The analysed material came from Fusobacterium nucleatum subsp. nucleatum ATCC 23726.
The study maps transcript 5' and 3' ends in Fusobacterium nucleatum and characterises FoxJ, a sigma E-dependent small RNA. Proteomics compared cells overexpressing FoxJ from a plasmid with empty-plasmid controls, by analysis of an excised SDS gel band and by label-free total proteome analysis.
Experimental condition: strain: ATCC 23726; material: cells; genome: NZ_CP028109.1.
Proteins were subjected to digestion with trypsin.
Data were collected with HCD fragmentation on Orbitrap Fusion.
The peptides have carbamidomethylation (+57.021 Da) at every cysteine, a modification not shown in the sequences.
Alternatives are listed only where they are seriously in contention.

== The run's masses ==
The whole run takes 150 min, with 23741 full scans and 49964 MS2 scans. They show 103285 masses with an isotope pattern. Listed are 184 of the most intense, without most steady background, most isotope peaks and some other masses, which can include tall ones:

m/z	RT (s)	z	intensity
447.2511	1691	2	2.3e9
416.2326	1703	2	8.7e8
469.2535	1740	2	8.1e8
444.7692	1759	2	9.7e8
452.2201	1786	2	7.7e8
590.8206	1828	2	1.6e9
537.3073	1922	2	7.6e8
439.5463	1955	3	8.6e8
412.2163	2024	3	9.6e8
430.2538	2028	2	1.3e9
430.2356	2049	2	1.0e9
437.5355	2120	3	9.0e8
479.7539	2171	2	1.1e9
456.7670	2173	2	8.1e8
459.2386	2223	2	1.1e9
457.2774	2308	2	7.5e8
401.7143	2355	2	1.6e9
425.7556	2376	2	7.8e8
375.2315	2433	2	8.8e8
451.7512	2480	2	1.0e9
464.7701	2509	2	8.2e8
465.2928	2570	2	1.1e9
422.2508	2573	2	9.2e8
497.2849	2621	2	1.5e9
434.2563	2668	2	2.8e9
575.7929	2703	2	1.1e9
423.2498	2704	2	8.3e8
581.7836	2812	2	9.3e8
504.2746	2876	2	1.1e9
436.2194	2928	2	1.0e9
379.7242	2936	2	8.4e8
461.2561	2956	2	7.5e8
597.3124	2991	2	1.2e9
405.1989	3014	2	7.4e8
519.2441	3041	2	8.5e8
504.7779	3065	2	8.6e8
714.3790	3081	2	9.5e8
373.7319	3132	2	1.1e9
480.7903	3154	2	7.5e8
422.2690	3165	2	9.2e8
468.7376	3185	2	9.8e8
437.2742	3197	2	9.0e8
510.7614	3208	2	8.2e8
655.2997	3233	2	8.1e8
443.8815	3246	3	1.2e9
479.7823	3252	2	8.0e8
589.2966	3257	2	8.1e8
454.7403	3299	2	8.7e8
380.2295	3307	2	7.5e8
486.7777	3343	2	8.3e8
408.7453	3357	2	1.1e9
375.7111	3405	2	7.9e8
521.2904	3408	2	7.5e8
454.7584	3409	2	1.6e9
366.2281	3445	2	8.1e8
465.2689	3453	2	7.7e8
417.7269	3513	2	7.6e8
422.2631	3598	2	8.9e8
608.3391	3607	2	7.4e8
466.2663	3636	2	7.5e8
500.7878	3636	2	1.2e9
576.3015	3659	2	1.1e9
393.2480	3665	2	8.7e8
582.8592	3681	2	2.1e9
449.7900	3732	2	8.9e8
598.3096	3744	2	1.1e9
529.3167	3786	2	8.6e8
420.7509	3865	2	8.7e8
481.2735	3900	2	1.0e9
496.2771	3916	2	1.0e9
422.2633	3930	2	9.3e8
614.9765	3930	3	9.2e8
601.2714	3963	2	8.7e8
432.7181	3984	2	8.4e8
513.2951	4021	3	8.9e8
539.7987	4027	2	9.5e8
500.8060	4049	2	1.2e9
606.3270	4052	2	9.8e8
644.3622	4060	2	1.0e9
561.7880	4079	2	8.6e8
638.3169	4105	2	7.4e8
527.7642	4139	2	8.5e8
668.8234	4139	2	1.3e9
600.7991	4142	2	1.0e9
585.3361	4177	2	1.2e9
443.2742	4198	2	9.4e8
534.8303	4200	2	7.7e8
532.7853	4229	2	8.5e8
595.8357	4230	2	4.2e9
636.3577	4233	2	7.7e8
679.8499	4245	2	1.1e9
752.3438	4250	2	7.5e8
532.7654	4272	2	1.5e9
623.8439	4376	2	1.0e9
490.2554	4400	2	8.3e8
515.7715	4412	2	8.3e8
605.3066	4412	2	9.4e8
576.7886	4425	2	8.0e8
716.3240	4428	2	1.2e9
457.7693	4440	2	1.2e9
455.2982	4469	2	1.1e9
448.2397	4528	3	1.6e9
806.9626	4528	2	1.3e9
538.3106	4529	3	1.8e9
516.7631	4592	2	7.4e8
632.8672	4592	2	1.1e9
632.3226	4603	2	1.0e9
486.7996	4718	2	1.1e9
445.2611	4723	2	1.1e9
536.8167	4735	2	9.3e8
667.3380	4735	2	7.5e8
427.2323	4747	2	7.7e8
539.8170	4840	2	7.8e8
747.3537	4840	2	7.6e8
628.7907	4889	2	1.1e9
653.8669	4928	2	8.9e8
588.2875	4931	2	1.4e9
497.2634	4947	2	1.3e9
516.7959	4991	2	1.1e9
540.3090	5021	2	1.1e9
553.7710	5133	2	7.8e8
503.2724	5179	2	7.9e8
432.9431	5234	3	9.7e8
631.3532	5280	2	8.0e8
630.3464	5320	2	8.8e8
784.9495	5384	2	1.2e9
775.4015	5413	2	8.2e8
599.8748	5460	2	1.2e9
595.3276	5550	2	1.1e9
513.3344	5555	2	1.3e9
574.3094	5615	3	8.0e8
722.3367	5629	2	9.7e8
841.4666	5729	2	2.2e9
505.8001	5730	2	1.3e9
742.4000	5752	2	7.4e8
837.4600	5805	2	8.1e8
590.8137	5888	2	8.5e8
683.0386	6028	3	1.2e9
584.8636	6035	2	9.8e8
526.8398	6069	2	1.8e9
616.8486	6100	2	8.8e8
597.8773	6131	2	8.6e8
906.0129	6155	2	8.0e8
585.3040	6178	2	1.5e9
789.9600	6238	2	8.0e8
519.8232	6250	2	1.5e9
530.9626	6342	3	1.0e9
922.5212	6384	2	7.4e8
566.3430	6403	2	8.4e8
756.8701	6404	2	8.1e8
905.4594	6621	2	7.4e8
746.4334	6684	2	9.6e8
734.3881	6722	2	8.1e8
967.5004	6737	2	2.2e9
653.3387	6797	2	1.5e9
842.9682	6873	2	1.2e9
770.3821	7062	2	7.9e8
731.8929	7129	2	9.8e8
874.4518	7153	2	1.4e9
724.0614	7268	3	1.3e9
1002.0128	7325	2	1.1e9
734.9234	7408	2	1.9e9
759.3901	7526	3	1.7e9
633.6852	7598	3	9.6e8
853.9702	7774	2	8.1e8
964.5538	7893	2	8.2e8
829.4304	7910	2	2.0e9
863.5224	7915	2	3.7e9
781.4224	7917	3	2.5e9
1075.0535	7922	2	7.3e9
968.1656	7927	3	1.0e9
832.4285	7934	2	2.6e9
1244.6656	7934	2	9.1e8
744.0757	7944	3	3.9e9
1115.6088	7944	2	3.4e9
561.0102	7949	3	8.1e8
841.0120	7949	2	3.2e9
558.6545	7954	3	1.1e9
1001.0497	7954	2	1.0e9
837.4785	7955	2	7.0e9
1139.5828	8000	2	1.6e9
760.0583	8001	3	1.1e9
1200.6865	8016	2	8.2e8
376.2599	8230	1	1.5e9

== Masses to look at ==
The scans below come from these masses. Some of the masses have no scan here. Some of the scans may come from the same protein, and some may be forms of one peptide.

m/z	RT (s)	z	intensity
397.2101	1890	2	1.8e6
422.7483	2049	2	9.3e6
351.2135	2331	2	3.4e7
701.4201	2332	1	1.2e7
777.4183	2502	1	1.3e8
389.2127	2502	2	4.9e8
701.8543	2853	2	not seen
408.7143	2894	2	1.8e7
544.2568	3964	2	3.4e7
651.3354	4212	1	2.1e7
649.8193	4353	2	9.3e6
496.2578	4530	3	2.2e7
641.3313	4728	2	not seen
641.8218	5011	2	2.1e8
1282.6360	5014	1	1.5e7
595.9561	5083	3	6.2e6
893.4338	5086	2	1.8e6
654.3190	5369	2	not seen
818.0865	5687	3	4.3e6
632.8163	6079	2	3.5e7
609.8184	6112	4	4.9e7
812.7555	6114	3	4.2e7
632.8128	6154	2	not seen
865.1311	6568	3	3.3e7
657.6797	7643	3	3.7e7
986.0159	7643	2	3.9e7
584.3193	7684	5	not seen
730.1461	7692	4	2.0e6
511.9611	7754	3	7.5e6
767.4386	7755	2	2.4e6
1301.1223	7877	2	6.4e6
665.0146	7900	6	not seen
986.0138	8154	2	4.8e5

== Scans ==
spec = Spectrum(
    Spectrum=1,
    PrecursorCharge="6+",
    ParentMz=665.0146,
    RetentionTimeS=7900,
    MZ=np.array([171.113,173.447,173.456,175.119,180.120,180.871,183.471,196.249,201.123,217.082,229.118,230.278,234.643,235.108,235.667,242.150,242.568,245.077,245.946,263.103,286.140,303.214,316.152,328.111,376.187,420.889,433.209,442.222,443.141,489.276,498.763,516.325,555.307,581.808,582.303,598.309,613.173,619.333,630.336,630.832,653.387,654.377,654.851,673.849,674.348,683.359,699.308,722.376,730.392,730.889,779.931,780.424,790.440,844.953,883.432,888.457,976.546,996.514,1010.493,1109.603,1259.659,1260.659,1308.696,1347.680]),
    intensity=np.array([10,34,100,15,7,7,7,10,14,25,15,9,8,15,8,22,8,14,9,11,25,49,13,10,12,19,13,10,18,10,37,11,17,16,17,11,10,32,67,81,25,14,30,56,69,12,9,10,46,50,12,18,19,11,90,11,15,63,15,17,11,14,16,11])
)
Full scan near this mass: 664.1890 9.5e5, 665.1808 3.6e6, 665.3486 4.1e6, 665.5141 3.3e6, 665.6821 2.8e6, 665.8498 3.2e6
Possible identities:
1. IGHFVEAEILQAIGIDFIDESEVLSPADSVHHVNKR: very high
Marked peaks: 171.113: b2, 175.119: y1, 201.123: int. LS, 217.082: int. ES, 229.118: int. VE, 235.108: int. DF-28, 242.150: int. LQ, 245.077: int. DE, 263.103: int. DF, 286.140: int. GID, 303.214: y2, 316.152: int. SEV, 376.187: int. FVE, 433.209: b8-18(2+), 442.222: b8(2+), 498.763: b9(2+), 516.325: y4, 555.307: b10(2+), 581.808: y10(2+), 619.333: b11(2+), 630.336: y11(2+), 630.832: y11(2+) iso1, 653.387: y5, 654.851: b12(2+), 673.849: y12(2+), 674.348: y12(2+) iso1, 683.359: b6, 730.392: y13(2+), 730.889: y13(2+) iso1, 779.931: y14(2+), 790.440: y6, 844.953: b16-18(2+), 883.432: b8, 976.546: y8, 996.514: b9, 1109.603: b10, 1259.659: y11, 1260.659: y11 iso1, 1308.696: b12

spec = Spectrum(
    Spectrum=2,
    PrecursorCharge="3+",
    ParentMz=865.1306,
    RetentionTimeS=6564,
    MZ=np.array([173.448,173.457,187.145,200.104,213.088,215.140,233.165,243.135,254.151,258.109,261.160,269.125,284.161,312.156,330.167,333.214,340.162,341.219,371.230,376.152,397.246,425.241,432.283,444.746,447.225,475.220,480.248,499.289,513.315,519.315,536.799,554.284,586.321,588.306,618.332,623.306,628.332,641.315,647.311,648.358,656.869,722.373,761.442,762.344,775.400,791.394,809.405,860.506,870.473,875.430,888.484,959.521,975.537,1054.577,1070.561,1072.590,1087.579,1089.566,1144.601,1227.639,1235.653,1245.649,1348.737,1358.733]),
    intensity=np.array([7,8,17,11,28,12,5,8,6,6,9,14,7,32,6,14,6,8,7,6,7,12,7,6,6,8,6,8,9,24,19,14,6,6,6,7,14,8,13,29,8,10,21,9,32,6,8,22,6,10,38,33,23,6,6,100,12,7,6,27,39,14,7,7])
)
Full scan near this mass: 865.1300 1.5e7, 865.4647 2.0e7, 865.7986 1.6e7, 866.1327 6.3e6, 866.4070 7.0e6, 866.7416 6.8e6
Possible identities:
1. KIEGAEFLAQGTIYPDVIESVSVK: very high
Marked peaks: 187.145: int. TI-28, 200.104: int. AQ, 213.088: int. PD, 215.140: int. TI, 233.165: int. FL-28, 243.135: int. IE, 258.109: int. EGA, 261.160: int. FL, 312.156: int. PDV, 330.167: int. IES, 333.214: y3, 371.230: b3, 376.152: int. YPD, 425.241: int. PDVI, 432.283: y4, 444.746: b8(2+), 475.220: int. YPDV, 499.289: b5, 519.315: y5, 536.799: y10(2+), 554.284: int. PDVIE, 618.332: y11(2+), 628.332: b6, 641.315: int. PDVIES, 648.358: y6, 761.442: y7, 775.400: b7, 860.506: y8, 870.473: b8-18, 888.484: b8, 959.521: b9, 975.537: y9, 1054.577: y10-18, 1070.561: b10-17, 1072.590: y10, 1087.579: b10, 1144.601: b11, 1227.639: b12-18, 1235.653: y11, 1245.649: b12, 1348.737: y12, 1358.733: b13

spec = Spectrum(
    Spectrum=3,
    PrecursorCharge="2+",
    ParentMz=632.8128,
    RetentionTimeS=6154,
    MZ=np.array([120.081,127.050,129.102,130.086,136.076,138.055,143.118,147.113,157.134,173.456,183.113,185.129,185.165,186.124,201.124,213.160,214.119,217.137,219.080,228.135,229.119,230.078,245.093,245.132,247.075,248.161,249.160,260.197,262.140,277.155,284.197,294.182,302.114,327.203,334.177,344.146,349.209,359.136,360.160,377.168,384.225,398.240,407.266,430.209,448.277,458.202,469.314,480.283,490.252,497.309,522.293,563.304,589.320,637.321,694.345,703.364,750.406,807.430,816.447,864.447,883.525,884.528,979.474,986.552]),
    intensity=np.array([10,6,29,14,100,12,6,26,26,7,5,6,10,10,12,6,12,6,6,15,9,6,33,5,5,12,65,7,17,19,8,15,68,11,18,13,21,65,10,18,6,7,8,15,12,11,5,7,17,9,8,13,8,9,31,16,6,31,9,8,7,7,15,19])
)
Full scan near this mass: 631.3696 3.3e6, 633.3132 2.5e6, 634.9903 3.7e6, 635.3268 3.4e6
Possible identities:
1. FN[-17.0265]GGVIMDVTTK: moderate
Marked peaks: 120.081: imm. F, 129.102: y1-18, 130.086: y1-17, 147.113: y1, 214.119: int. GGV, 245.093: b2, 248.161: y2, 302.114: b3, 327.203: int. GGVI, 349.209: y3, 359.136: b4, 360.160: int. IMD, 430.209: a5, 448.277: y4, 458.202: b5, 563.304: y5, 694.345: y6, 807.430: y7

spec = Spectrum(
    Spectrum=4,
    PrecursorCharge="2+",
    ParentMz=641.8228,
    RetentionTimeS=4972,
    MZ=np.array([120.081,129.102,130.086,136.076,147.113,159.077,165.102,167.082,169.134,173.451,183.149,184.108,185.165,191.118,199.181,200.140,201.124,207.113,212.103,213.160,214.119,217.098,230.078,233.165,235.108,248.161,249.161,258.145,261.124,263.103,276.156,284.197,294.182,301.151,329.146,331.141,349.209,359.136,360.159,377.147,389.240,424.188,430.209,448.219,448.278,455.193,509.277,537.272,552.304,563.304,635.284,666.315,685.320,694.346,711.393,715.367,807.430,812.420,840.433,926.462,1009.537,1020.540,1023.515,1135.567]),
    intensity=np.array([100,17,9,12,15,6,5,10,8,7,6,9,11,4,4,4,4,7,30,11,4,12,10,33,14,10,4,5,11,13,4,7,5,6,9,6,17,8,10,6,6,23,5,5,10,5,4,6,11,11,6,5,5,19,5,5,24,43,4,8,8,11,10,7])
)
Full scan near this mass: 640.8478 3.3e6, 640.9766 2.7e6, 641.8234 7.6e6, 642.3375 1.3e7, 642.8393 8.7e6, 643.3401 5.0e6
Possible identities:
1. FN[+0.9840]GGVIMDVTTK: very high
Marked peaks: 120.081: imm. F, 129.102: y1-18, 130.086: y1-17, 147.113: y1, 214.119: int. GGV, 230.078: int. N[+0.9840]GG, 235.108: a2, 248.161: y2, 263.103: b2, 329.146: int. N[+0.9840]GGV, 349.209: y3, 359.136: b4-18, 360.159: int. IMD, 377.147: b4, 448.278: y4, 563.304: y5, 694.346: y6, 807.430: y7, 1020.540: y10, 1135.567: y11

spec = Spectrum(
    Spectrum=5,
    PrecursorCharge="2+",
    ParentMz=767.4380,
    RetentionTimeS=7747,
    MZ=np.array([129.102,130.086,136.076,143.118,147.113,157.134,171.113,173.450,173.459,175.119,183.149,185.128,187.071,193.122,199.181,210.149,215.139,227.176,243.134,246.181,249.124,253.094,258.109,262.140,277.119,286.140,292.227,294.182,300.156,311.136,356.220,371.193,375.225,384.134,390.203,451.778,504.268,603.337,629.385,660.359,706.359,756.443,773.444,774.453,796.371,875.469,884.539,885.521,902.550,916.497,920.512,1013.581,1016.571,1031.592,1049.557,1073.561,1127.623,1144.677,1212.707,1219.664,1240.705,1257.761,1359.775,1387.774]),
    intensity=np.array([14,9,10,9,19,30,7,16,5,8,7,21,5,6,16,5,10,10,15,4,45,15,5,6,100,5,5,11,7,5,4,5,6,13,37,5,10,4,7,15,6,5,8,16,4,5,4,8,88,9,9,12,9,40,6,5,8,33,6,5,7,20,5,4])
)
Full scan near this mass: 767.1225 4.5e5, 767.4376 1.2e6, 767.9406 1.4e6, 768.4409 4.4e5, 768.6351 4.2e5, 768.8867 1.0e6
Possible identities:
1. FELLEPLRELFK: very high
Marked peaks: 129.102: y1-18, 130.086: y1-17, 147.113: y1, 199.181: int. LL-28, 215.139: int. EL-28, 227.176: int. LL, 243.134: int. EL, 249.124: a2, 277.119: b2, 294.182: y2, 356.220: int. ELL, 390.203: b3, 451.778: y7(2+), 629.385: y10(2+), 756.443: int. PLRELF, 884.539: y7-18, 885.521: y7-17, 902.550: y7, 1013.581: y8-18, 1031.592: y8, 1127.623: b9, 1144.677: y9, 1212.707: a10, 1240.705: b10, 1257.761: y10, 1359.775: a11, 1387.774: b11

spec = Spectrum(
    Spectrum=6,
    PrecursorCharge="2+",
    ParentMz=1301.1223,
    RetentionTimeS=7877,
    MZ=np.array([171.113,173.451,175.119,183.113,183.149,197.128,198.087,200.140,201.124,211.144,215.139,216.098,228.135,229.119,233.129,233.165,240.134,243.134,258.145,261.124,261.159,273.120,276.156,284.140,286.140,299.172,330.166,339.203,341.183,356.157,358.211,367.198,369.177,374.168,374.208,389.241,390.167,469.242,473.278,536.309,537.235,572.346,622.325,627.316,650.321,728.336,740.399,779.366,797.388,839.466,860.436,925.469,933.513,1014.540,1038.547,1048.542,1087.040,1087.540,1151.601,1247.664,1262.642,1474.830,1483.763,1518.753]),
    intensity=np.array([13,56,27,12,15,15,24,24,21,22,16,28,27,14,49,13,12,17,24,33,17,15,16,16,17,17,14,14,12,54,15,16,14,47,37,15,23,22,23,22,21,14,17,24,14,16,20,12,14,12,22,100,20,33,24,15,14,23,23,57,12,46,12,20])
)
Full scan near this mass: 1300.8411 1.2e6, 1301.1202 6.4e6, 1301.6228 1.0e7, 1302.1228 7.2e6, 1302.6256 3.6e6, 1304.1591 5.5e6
Possible identities:
1. SANTIDFMTATWSHLPYEFLEK: high
Marked peaks: 258.145: y2-18, 273.120: b3, 276.156: y2, 330.166: int. TID, 356.157: b4-18, 374.168: b4, 374.208: int. LPY, 389.241: y3, 390.167: int. PYE, 469.242: b5-18, 536.309: y4, 537.235: int. PYEF, 650.321: int. PYEFL, 779.366: int. PYEFLE, 925.469: y7, 1038.547: y8, 1262.642: y10

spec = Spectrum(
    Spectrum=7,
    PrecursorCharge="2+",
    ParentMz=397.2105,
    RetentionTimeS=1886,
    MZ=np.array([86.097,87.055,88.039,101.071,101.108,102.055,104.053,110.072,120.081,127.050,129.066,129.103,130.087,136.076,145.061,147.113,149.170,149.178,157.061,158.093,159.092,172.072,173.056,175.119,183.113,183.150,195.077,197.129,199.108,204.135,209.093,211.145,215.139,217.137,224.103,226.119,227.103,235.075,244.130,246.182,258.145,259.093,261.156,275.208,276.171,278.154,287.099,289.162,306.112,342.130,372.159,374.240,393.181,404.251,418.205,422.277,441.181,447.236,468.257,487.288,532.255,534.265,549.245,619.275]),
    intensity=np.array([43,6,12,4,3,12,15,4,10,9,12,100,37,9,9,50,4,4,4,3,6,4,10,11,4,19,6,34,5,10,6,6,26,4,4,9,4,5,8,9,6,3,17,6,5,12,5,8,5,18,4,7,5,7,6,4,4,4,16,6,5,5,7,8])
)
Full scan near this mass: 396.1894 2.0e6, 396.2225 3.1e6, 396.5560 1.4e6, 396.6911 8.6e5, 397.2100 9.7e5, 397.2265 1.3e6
Possible identities:
1. EIM[+15.9949]SAVK: high
Marked peaks: 86.097: imm. L/I, 101.108: imm. K, 102.055: a1, 104.053: imm. M, 129.103: y1-18, 130.087: y1-17, 147.113: y1, 215.139: a2, 246.182: y2, 258.145: int. SAV, 306.112: int. M[+15.9949]SA, 372.159: b3-18, 404.251: y4, 487.288: y5-64, 534.265: y5-17

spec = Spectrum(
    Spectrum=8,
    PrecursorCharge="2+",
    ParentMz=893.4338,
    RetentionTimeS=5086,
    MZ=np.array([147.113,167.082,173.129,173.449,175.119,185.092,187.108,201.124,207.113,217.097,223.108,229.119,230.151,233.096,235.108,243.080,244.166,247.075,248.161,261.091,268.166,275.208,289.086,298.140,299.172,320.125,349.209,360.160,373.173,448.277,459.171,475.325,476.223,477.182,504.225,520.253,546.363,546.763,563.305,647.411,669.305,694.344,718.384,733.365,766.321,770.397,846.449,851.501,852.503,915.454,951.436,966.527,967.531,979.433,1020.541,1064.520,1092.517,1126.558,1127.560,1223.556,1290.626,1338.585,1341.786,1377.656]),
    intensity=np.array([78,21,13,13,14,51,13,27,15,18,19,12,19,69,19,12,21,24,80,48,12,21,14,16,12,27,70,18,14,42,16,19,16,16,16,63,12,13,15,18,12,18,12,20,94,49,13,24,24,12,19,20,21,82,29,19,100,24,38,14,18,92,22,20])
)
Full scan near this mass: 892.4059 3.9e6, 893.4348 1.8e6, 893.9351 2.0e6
Compared with scan 4, the neutral mass is about 503.22 Da heavier. Recurring here: scan 4's y1, y2, y3, y4, y5, y6 and y10. Moved by the same mass: scan 4's b2 to 766.321 (b6 here).
Possible identities:
1. MDTRFN[+0.9840]GGVIMDVTTK: very high
Marked peaks: 147.113: y1, 173.129: int. VT-28, 201.124: int. VT, 230.151: y2-18, 247.075: b2, 248.161: y2, 320.125: a3, 349.209: y3, 360.160: int. IMD, 448.277: y4, 476.223: int. RFN[+0.9840]G, 504.225: b4, 520.253: int. DTRF, 546.763: b10(2+), 563.305: y5, 694.344: y6, 766.321: b6, 770.397: y14(2+), 951.436: a9, 979.433: b9, 1020.541: y10, 1064.520: a10, 1092.517: b10, 1223.556: b11, 1338.585: b12

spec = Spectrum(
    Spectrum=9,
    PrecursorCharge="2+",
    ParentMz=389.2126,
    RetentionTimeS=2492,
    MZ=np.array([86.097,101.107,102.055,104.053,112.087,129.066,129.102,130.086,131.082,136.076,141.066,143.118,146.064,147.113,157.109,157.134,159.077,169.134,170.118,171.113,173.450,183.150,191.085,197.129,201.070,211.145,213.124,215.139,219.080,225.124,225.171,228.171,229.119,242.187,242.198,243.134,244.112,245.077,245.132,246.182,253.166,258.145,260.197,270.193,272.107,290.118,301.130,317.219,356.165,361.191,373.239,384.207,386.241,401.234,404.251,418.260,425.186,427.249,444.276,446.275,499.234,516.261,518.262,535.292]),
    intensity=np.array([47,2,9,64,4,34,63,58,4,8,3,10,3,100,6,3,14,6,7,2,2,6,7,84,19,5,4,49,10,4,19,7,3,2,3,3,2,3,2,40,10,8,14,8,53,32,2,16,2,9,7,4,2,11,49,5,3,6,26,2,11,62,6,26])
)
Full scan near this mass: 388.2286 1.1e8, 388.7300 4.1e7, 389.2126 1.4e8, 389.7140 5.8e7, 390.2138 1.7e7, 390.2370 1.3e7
Against scan 7, this peptide measures about 16.00 Da lighter. Shared peaks include that scan's y1, y2 and y4.
Possible identities:
1. EIMSAVK: very high
Marked peaks: 86.097: imm. L/I, 101.107: imm. K, 102.055: a1, 104.053: imm. M, 129.102: y1-18, 130.086: y1-17, 131.082: int. SA-28, 141.066: int. SA-18, 143.118: int. AV-28, 147.113: y1, 159.077: int. SA, 171.113: int. AV, 191.085: int. MS-28, 201.070: int. MS-18, 215.139: a2, 219.080: int. MS, 225.124: b2-18, 228.171: y2-18, 243.134: b2, 245.132: int. IM, 246.182: y2, 258.145: int. SAV, 272.107: int. MSA-18, 290.118: int. MSA, 317.219: y3, 356.165: b3-18, 386.241: y4-18, 404.251: y4, 518.262: y5-17, 535.292: y5

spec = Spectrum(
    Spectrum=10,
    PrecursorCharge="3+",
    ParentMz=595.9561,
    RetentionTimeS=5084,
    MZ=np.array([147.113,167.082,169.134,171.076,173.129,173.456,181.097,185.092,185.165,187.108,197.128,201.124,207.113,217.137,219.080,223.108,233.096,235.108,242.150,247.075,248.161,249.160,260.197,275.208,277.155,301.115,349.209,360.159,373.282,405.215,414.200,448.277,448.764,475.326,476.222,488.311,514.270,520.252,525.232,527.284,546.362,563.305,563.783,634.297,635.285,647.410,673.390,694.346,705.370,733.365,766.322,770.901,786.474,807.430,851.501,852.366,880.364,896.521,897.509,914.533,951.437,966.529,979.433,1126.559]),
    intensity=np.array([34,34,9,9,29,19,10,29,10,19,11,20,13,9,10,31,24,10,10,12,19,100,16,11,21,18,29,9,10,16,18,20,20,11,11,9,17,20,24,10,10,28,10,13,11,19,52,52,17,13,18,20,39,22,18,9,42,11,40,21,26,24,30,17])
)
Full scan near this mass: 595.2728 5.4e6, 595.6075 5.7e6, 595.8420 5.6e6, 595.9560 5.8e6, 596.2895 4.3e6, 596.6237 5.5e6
The same neutral mass as scan 8, in a different charge state and at about the same time. Recurring here: that scan's b6, b9, y1, y2, y3, y4, y5 and y6.
Possible identities:
1. MDTRFN[+0.9840]GGVIMDVTTK: high
Marked peaks: 147.113: y1, 219.080: a2, 247.075: b2, 248.161: y2, 349.209: y3, 360.159: int. IMD, 448.277: y4, 520.252: int. DTRF, 563.305: y5, 694.346: y6, 766.322: b6, 807.430: y7, 852.366: a8, 880.364: b8, 951.437: a9, 979.433: b9

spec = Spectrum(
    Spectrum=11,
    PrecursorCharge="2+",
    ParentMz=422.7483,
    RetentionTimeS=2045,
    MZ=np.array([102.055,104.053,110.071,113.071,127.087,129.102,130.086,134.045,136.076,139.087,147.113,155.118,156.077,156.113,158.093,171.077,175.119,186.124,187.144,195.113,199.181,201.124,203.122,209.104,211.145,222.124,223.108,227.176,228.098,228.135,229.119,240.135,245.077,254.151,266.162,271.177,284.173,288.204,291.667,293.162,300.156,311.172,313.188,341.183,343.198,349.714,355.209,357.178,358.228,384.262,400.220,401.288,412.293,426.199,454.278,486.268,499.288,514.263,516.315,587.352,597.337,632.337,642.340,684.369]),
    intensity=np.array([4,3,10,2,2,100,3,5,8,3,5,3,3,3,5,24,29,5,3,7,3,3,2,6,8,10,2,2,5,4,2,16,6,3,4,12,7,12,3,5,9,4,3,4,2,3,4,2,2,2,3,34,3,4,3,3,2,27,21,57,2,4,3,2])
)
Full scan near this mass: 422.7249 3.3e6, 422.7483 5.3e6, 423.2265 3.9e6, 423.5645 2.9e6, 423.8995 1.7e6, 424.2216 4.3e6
Possible identities:
1. EKADILR: very high
Marked peaks: 102.055: a1, 158.093: y1-17, 175.119: y1, 240.135: b2-18, 271.177: y2-17, 288.204: y2, 300.156: int. ADI, 311.172: b3-18, 349.714: y6-17(2+), 358.228: y6(2+), 384.262: y3-17, 401.288: y3, 426.199: b4-18, 499.288: y4-17, 516.315: y4, 587.352: y5

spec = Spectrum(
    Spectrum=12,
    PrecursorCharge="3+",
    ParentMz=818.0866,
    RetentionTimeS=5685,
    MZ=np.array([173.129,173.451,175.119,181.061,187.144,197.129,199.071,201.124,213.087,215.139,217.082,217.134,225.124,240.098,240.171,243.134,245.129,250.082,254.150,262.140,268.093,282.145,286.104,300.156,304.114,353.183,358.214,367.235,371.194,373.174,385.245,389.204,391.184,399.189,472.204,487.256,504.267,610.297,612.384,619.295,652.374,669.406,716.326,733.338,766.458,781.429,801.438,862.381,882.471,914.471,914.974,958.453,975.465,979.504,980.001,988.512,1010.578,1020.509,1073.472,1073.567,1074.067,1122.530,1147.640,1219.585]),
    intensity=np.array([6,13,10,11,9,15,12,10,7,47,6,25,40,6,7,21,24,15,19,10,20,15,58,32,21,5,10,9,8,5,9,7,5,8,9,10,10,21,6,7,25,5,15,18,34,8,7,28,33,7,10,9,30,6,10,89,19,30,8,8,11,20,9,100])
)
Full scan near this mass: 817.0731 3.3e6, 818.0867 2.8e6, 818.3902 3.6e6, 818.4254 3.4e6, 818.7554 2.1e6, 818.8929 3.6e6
Possible identities:
1. ELGIPDYM[+15.9949]VDRHPFPGPGLGIR: very high
Marked peaks: 175.119: y1, 215.139: a2, 225.124: b2-18, 243.134: b2, 282.145: b3-18, 300.156: b3, 612.384: y6, 652.374: y12(2+), 669.406: y7, 766.458: y8, 882.471: y16-64(2+), 914.471: y16(2+), 914.974: y16(2+) iso1, 988.512: y18-64(2+), 1010.578: y10, 1020.509: y18(2+), 1147.640: y11
Probable second peptide in the scan: ESSLPFIENDLEDK, 2+, precursor 818.39. Ions: 217.082: b2, 262.140: y2, 304.114: b3, 391.184: y3, 504.267: y4, 619.295: y5, 733.338: y6, 862.381: y7, 975.465: y8, 1122.530: y9, 1219.585: y10

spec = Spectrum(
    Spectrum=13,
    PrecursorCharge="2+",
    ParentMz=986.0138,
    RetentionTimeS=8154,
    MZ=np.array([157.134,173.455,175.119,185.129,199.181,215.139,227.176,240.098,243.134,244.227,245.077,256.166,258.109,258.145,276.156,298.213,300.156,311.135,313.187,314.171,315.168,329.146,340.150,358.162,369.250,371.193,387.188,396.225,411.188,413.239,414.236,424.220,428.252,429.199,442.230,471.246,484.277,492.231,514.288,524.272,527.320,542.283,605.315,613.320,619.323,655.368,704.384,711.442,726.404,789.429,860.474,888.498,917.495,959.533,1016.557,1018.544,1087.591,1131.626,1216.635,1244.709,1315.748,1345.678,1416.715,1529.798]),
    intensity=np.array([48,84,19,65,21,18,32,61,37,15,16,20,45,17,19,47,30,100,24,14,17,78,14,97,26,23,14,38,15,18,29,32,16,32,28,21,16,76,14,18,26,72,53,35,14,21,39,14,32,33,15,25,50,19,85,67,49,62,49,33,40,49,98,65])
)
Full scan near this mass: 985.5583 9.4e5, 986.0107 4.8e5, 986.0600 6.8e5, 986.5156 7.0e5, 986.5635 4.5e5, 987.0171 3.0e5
Possible identities:
1. EQAIIAEEAGAVAVMALER: very high
Marked peaks: 175.119: y1, 240.098: b2-18, 258.109: b2, 311.135: b3-18, 313.187: int. QAI, 314.171: int. IAE, 329.146: b3, 369.250: int. AIIA, 414.236: a4, 424.220: b4-18, 442.230: b4, 619.323: y5, 789.429: y7, 888.498: y8, 959.533: y9, 1016.557: y10, 1087.591: y11, 1216.635: y12, 1345.678: y13, 1416.715: y14, 1529.798: y15
Probable second peptide in the scan: AILEDIAILTGGVVISEEK, 2+, precursor 985.56. Ions: 185.129: b2, 276.156: y2, 298.213: b3, 492.231: y4, 542.283: b5, 605.315: y5, 655.368: b6, 704.384: y6, 726.404: b7, 860.474: y8, 917.495: y9, 1018.544: y10, 1131.626: y11, 1244.709: y12, 1315.748: y13

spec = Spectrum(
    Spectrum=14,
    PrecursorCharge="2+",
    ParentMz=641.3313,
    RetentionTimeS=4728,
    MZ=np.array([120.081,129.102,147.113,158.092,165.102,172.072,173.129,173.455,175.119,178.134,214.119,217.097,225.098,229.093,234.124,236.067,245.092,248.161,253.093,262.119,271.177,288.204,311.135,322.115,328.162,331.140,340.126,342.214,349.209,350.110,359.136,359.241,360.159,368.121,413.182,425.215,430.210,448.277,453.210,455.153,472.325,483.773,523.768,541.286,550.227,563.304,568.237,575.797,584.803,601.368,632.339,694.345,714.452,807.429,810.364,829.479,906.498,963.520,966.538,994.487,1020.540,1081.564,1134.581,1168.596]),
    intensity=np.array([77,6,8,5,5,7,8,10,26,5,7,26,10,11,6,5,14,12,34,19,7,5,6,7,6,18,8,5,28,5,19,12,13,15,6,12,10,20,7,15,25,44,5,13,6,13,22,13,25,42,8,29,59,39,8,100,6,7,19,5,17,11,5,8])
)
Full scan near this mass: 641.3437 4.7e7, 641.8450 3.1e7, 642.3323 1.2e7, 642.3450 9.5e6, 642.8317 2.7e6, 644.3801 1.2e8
Against scan 4, this peptide measures about 0.98 Da lighter. The peaks in common include that scan's y1, y2, y3, y4, y5, y6, y7 and y10. Moved by the same mass: that scan's b2 to 262.119, y11 to 1134.581.
Possible identities:
1. FNGGVIMDVTTK: very high
Marked peaks: 120.081: imm. F, 129.102: y1-18, 147.113: y1, 214.119: int. GGV, 229.093: int. NGG, 234.124: a2, 245.092: b2-17, 248.161: y2, 262.119: b2, 328.162: int. NGGV, 349.209: y3, 359.136: b4-17, 360.159: int. IMD, 448.277: y4, 563.304: y5, 694.345: y6, 807.429: y7, 906.498: y8, 963.520: y9, 1020.540: y10, 1134.581: y11
Probable second peptide in the scan: LSDHDIELALR, 2+, precursor 641.34. Ions: 175.119: y1, 288.204: y2, 359.241: y3, 453.210: b4, 472.325: y4, 568.237: b5, 601.368: y5, 714.452: y6, 810.364: b7, 829.479: y7, 966.538: y8, 994.487: b9, 1081.564: y9, 1168.596: y10

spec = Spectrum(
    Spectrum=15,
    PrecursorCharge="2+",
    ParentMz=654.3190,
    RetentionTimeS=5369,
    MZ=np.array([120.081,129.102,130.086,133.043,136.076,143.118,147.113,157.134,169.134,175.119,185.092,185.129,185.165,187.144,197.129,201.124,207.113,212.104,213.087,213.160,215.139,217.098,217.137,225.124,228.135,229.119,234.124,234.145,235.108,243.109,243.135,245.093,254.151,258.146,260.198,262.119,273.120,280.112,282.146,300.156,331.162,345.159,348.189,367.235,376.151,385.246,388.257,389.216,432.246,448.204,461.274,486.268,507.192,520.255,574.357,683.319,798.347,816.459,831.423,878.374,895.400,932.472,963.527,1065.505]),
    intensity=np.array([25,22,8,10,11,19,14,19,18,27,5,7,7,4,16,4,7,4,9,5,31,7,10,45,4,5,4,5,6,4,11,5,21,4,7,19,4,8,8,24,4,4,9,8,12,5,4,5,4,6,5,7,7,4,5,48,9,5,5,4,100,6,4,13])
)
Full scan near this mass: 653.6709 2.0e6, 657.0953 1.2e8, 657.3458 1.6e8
Relative to scan 12, this peptide measures about 1144.61 Da lighter. Recurring here: that scan's b2, b3 and y1. Moved by the same mass, divided by the ion's charge: scan 12's y18(2+) to 448.204 (y7(2+) here).
Possible identities:
1. ELGIPDYMVDR: very high
Marked peaks: 136.076: imm. Y, 175.119: y1, 185.092: int. PD-28, 213.087: int. PD, 215.139: a2, 225.124: b2-18, 243.135: b2, 273.120: y2-17, 282.146: b3-18, 300.156: b3, 376.151: int. PDY, 389.216: y3, 448.204: y7(2+), 507.192: int. PDYM, 520.255: y4, 683.319: y5, 798.347: y6, 878.374: y7-17, 895.400: y7, 1065.505: y9
Probable second peptide in the scan: AICFNQLINSK, 2+, precursor 654.35. Ions: 147.113: y1, 185.129: b2, 234.145: y2, 345.159: b3, 348.189: y3, 461.274: y4, 574.357: y5, 816.459: y7, 963.527: y8

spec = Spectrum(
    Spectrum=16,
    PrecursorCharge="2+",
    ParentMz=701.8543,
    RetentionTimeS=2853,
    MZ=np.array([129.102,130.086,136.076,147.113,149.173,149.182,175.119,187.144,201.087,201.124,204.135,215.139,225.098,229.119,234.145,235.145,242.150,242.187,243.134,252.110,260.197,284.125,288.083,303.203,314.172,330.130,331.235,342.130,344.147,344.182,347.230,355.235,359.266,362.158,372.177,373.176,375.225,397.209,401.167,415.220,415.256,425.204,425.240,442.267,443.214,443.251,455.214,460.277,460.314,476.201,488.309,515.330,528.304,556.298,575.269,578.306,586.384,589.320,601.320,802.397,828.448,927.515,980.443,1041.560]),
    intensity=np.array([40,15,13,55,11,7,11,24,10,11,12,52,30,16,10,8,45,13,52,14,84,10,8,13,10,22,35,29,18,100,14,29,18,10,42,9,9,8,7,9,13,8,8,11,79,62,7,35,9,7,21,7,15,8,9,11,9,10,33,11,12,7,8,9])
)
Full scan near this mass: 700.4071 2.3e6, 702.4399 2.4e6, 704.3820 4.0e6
Possible identities:
1. SHHNVGGLPEDLK: high
Marked peaks: 129.102: y1-18, 130.086: y1-17, 147.113: y1, 225.098: b2, 242.187: y2-18, 260.197: y2, 342.130: int. PED, 344.147: b3-18, 362.158: b3, 375.225: y3, 397.209: int. GLPE, 455.214: int. LPED, 476.201: b4, 575.269: b5, 601.320: y5, 802.397: b8, 828.448: y8, 927.515: y9, 1041.560: y10

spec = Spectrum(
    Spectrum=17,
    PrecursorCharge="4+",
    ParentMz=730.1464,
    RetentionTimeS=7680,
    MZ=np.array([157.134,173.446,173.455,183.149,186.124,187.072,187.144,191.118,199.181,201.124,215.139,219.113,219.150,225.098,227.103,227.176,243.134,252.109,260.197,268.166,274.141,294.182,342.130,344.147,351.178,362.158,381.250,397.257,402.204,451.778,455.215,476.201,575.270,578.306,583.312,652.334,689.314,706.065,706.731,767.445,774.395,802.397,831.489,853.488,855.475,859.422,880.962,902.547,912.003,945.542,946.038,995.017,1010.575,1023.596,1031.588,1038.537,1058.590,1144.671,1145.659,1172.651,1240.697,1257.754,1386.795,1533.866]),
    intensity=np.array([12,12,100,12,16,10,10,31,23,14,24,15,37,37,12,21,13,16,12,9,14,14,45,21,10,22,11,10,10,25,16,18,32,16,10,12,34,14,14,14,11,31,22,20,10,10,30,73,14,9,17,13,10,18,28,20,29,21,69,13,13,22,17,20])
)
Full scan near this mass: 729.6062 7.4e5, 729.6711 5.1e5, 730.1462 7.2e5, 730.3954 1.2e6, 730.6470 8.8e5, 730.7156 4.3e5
Compared with scan 5, the neutral mass is about 1383.70 Da heavier. The peaks in common include scan 5's y2, y7, y7(2+), y8, y9 and y10.
Possible identities:
1. SHHNVGGLPEDLKFELLEPLRELFK: very high
Marked peaks: 225.098: b2, 268.166: int. GLP, 294.182: y2, 342.130: int. PED, 344.147: b3-18, 351.178: int. HNV, 362.158: b3, 451.778: y7(2+), 455.215: int. LPED, 476.201: b4, 575.270: b5, 583.312: int. PEDLK, 689.314: b7, 706.065: y17(3+), 767.445: y12(2+), 802.397: b8, 831.489: y13(2+), 902.547: y7, 945.542: y15(2+), 946.038: y15(2+) iso1, 1031.588: y8, 1058.590: y17(2+), 1144.671: y9, 1257.754: y10, 1386.795: y11, 1533.866: y12

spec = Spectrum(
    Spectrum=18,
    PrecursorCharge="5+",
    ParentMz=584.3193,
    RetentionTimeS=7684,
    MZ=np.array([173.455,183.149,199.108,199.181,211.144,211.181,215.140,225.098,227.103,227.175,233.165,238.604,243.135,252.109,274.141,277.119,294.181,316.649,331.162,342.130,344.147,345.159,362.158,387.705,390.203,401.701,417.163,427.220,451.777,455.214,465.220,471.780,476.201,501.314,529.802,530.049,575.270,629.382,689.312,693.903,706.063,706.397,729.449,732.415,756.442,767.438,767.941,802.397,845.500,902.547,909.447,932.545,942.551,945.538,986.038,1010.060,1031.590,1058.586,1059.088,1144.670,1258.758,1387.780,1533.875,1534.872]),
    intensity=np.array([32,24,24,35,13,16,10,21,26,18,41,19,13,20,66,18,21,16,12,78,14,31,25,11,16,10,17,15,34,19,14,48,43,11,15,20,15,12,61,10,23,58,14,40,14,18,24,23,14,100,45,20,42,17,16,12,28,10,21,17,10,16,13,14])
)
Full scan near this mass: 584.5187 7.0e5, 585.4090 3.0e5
The same neutral mass as scan 17, at another charge and at about the same time. Recurring here: that scan's y7(2+), y8, y9, y12, y12(2+), y15(2+), y17(2+) and y17(3+).
Possible identities:
1. SHHNVGGLPEDLKFELLEPLRELFK: very high
Marked peaks: 225.098: b2, 238.604: b4(2+), 294.181: y2, 316.649: b6(2+), 342.130: int. PED, 344.147: b3-18, 345.159: b7(2+), 362.158: b3, 390.203: int. FEL, 401.701: b8(2+), 451.777: y7(2+), 455.214: int. LPED, 476.201: b4, 575.270: b5, 629.382: y10(2+), 689.312: b7, 693.903: y11(2+), 706.063: y17(3+), 706.397: y17(3+) iso1, 756.442: int. PLRELF, 767.438: y12(2+), 767.941: y12(2+) iso1, 802.397: b8, 902.547: y7, 945.538: y15(2+), 1010.060: y16(2+), 1031.590: y8, 1058.586: y17(2+), 1059.088: y17(2+) iso1, 1144.670: y9, 1533.875: y12, 1534.872: y12 iso1

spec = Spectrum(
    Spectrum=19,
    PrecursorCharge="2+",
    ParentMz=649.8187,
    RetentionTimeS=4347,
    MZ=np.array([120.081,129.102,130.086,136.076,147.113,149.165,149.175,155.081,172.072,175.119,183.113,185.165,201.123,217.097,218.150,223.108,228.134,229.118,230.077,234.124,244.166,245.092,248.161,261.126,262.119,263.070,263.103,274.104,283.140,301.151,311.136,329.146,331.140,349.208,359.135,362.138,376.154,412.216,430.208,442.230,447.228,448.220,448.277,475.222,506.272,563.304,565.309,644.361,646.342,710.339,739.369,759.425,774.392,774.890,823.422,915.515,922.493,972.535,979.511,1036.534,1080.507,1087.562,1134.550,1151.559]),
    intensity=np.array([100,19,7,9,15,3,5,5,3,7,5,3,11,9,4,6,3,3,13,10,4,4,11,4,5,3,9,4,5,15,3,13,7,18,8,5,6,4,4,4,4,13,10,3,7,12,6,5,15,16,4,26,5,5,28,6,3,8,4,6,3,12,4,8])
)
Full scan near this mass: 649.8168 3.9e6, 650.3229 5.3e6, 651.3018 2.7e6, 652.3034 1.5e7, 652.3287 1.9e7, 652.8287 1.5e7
Relative to scan 4, the neutral mass is about 15.99 Da heavier. Shared peaks include scan 4's b2, y1, y2, y3, y4 and y5. Shifted by that mass: that scan's y6 to 710.339, y7 to 823.422, y10 to 1036.534, y11 to 1151.559.
Possible identities:
1. FN[+0.9840]GGVIM[+15.9949]DVTTK: very high
Marked peaks: 120.081: imm. F, 129.102: y1-18, 130.086: y1-17, 147.113: y1, 183.113: int. VT-18, 201.123: int. VT, 230.077: int. N[+0.9840]GG, 245.092: b2-18, 248.161: y2, 261.126: int. IM[+15.9949], 263.070: int. M[+15.9949]D, 263.103: b2, 329.146: int. N[+0.9840]GGV, 349.208: y3, 359.135: b4-18, 362.138: int. M[+15.9949]DV, 376.154: int. IM[+15.9949]D, 412.216: y7(2+), 448.277: y4, 475.222: int. VIM[+15.9949]D, 563.304: y5, 646.342: y6-64, 710.339: y6, 759.425: y7-64, 823.422: y7, 915.515: y9-64, 922.493: y8, 972.535: y10-64, 979.511: y9, 1036.534: y10, 1087.562: y11-64, 1151.559: y11

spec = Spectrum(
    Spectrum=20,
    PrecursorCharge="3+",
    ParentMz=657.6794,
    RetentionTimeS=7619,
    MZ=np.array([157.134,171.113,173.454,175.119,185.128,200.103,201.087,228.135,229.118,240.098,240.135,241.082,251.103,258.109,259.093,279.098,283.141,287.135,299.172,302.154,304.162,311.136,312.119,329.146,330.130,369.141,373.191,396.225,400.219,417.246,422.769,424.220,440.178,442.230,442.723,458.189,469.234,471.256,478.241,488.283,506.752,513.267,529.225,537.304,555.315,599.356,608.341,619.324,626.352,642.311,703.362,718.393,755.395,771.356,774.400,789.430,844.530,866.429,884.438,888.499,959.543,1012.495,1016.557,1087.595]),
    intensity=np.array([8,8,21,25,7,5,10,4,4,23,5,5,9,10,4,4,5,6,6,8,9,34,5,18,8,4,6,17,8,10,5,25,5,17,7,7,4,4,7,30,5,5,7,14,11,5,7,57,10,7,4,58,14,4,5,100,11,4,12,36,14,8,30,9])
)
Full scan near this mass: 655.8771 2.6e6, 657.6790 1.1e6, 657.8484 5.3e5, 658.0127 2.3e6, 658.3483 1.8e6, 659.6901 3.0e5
The same neutral mass as scan 13, at another charge, but 9 min earlier. Shared peaks include that scan's b4, y1, y5, y7, y8, y9, y10 and y11.
Possible identities:
1. EQAIIAEEAGAVAVMALER: very high
Marked peaks: 157.134: int. AI-28, 171.113: int. AV, 175.119: y1, 185.128: int. AI, 200.103: int. QA, 201.087: int. AE, 228.135: int. GAV, 240.098: b2-18, 241.082: b2-17, 258.109: b2, 259.093: int. EE, 287.135: y2-17, 299.172: int. AGAV, 302.154: int. AVM, 304.162: y2, 311.136: b3-18, 312.119: b3-17, 329.146: b3, 330.130: int. AEE, 373.191: int. AVMA, 400.219: y3-17, 417.246: y3, 424.220: b4-18, 442.230: b4, 471.256: y4-17, 488.283: y4, 537.304: b5-18, 555.315: b5, 608.341: b6-18, 619.324: y5, 626.352: b6, 718.393: y6, 755.395: b7, 789.430: y7, 866.429: b8-18, 884.438: b8, 888.499: y8, 959.543: y9, 1012.495: b10, 1016.557: y10, 1087.595: y11

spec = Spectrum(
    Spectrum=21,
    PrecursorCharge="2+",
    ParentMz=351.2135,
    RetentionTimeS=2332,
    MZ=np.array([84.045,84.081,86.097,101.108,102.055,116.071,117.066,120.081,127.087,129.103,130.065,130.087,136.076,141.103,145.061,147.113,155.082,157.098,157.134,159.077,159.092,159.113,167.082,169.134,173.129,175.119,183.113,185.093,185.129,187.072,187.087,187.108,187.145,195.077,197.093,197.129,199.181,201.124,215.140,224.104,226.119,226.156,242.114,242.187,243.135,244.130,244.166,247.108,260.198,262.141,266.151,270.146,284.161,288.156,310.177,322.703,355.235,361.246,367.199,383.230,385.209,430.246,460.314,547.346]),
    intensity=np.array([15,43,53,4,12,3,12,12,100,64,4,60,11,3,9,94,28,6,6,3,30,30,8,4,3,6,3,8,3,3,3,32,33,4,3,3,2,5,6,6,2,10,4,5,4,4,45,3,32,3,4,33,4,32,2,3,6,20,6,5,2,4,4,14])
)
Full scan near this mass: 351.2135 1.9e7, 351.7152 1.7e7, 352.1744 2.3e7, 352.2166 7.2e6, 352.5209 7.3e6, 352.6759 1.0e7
Possible identities:
1. GPSVTIK: very high
Marked peaks: 84.081: imm. K-17, 86.097: imm. L/I, 101.108: imm. K, 127.087: a2, 129.103: y1-18, 130.087: y1-17, 147.113: y1, 155.082: b2, 157.098: int. PS-28, 159.113: int. SV-28, 167.082: int. PS-18, 173.129: int. VT-28, 183.113: int. VT-18, 185.093: int. PS, 187.108: int. SV, 187.145: int. TI-28, 197.129: int. TI-18, 201.124: int. VT, 215.140: int. TI, 224.104: b3-18, 242.114: b3, 242.187: y2-18, 260.198: y2, 266.151: int. PSV-18, 270.146: int. SVT-18, 284.161: int. PSV, 288.156: int. SVT, 322.703: y6(2+), 361.246: y3, 385.209: int. PSVT, 460.314: y4, 547.346: y5

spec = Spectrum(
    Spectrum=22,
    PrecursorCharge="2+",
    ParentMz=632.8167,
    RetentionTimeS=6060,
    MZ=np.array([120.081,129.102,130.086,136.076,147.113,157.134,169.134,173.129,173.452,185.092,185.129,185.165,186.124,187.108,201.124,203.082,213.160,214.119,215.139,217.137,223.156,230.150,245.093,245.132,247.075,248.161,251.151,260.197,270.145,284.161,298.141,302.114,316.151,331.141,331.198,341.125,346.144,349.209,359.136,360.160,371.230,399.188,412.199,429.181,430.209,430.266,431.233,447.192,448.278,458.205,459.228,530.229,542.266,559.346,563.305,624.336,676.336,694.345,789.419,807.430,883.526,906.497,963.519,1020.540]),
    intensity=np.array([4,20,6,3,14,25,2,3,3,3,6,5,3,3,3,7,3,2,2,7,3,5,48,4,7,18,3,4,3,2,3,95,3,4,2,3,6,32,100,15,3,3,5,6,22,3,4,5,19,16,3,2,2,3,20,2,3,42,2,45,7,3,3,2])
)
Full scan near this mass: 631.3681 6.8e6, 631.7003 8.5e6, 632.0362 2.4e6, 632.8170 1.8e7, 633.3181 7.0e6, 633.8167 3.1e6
Compared with scan 14, this peptide measures about 17.03 Da lighter. Recurring here: that scan's y3, y4, y5, y6, y7, y8, y9 and y10. Moved by the same mass: scan 14's b2 to 245.093.
Possible identities:
1. FN[-17.0265]GGVIMDVTTK: moderate
Marked peaks: 120.081: imm. F, 129.102: y1-18, 130.086: y1-17, 147.113: y1, 173.129: int. VT-28, 185.165: int. VI-28, 201.124: int. VT, 213.160: int. VI, 214.119: int. GGV, 217.137: int. IM-28, 230.150: y2-18, 245.093: b2, 245.132: int. IM, 247.075: int. MD, 248.161: y2, 298.141: int. DVT-18, 302.114: b3, 316.151: int. DVT, 331.141: a4, 331.198: y3-18, 341.125: b4-18, 346.144: int. MDV, 349.209: y3, 359.136: b4, 360.160: int. IMD, 430.209: a5, 430.266: y4-18, 447.192: int. MDVT, 448.278: y4, 458.205: b5, 459.228: int. VIMD, 563.305: y5, 676.336: y6-18, 694.345: y6, 789.419: y7-18, 807.430: y7, 906.497: y8, 963.519: y9, 1020.540: y10

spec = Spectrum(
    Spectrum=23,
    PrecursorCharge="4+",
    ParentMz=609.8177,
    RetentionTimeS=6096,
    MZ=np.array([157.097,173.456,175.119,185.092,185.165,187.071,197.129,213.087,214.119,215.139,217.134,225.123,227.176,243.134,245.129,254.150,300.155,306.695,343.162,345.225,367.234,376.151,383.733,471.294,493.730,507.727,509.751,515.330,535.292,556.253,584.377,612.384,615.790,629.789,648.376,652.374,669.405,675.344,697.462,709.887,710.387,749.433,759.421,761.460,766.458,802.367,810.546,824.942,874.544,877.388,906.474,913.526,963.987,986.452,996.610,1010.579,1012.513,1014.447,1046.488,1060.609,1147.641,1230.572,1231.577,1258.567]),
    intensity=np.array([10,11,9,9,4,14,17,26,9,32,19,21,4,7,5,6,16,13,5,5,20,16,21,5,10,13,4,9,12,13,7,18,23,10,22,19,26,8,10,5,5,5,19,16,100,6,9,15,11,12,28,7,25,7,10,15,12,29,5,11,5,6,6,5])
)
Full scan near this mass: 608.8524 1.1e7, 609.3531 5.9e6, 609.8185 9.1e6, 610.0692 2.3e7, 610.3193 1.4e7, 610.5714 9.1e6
Relative to scan 12, the neutral mass is about 16.00 Da lighter. Recurring here: scan 12's b3, y1, y6, y7, y8, y10, y11 and y12(2+). Shifted by that mass, divided by the ion's charge: scan 12's y16(2+) to 906.474, y18(2+) to 1012.513.
Possible identities:
1. ELGIPDYMVDRHPFPGPGLGIR: very high
Marked peaks: 175.119: y1, 185.092: int. PD-28, 213.087: int. PD, 215.139: a2, 217.134: int. PF-28, 225.123: b2-18, 243.134: b2, 245.129: int. PF, 300.155: b3, 306.695: y6(2+), 345.225: y3, 376.151: int. PDY, 383.733: y8(2+), 515.330: y5, 612.384: y6, 652.374: y12(2+), 669.405: y7, 675.344: y18(3+), 709.887: y13(2+), 710.387: y13(2+) iso1, 749.433: y8-17, 759.421: y14(2+), 766.458: y8, 824.942: y15(2+), 906.474: y16(2+), 913.526: y9, 963.987: y17(2+), 1010.579: y10, 1012.513: y18(2+), 1147.641: y11
Probable second peptide in the scan: GVGELLLM[+15.9949]QIK, 2+, precursor 608.85. Ions: 157.097: b2, 214.119: b3, 343.162: b4, 535.292: y4, 648.376: y5, 761.460: y6, 874.544: y7, 1060.609: y9

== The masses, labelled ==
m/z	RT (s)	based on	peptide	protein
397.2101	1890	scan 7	EIM[+15.9949]SAVK	pdxS
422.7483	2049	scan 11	EKADILR	guaA
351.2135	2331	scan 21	GPSVTIK	guaA
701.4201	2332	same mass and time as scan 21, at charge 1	GPSVTIK	guaA
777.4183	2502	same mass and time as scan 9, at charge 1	EIMSAVK	pdxS
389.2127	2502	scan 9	EIMSAVK	pdxS
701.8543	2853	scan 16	SHHNVGGLPEDLK	guaA
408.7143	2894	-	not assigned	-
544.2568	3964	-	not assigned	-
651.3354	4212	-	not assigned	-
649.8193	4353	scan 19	FN[+0.9840]GGVIM[+15.9949]DVTTK	pdxS
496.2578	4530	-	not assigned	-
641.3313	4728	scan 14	FNGGVIMDVTTK	pdxS
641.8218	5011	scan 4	FN[+0.9840]GGVIMDVTTK	pdxS
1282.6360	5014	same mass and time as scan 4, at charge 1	FN[+0.9840]GGVIMDVTTK	pdxS
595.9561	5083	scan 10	MDTRFN[+0.9840]GGVIMDVTTK	pdxS
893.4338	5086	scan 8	MDTRFN[+0.9840]GGVIMDVTTK	pdxS
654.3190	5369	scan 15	ELGIPDYMVDR	guaA
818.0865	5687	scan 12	ELGIPDYM[+15.9949]VDRHPFPGPGLGIR	guaA
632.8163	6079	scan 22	FN[-17.0265]GGVIMDVTTK (uncertain)	pdxS, if the peptide is right
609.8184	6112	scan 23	ELGIPDYMVDRHPFPGPGLGIR	guaA
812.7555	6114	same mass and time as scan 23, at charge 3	ELGIPDYMVDRHPFPGPGLGIR	guaA
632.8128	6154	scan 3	FN[-17.0265]GGVIMDVTTK (uncertain)	pdxS, if the peptide is right
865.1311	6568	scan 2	KIEGAEFLAQGTIYPDVIESVSVK	guaA
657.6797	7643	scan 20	EQAIIAEEAGAVAVMALER	pdxS
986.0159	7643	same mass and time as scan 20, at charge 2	EQAIIAEEAGAVAVMALER	pdxS
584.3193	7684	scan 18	SHHNVGGLPEDLKFELLEPLRELFK	guaA
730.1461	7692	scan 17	SHHNVGGLPEDLKFELLEPLRELFK	guaA
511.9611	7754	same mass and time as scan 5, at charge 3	FELLEPLRELFK	guaA
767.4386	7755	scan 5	FELLEPLRELFK	guaA
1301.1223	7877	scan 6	SANTIDFMTATWSHLPYEFLEK	guaA
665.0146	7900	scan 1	IGHFVEAEILQAIGIDFIDESEVLSPADSVHHVNKR	pdxS
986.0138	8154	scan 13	EQAIIAEEAGAVAVMALER	pdxS

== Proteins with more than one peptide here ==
- Scans 1, 4, 7, 8, 9, 10, 13, 14, 19 and 20: 5 peptides of Pyridoxal 5'-phosphate synthase subunit PdxS (pdxS, Q8RDP7). These scans cover residues 1-35, 57-63 and 72-107 of its 280 residues. Scans 3 and 22 may belong here too.
- Scans 2, 5, 6, 11, 12, 15, 16, 17, 18, 21 and 23: 9 peptides of GMP synthase [glutamine-hydrolyzing] (guaA, Q8RDR4). These scans cover residues 313-368, 377-398, 406-412 and 461-482 of its 512 residues.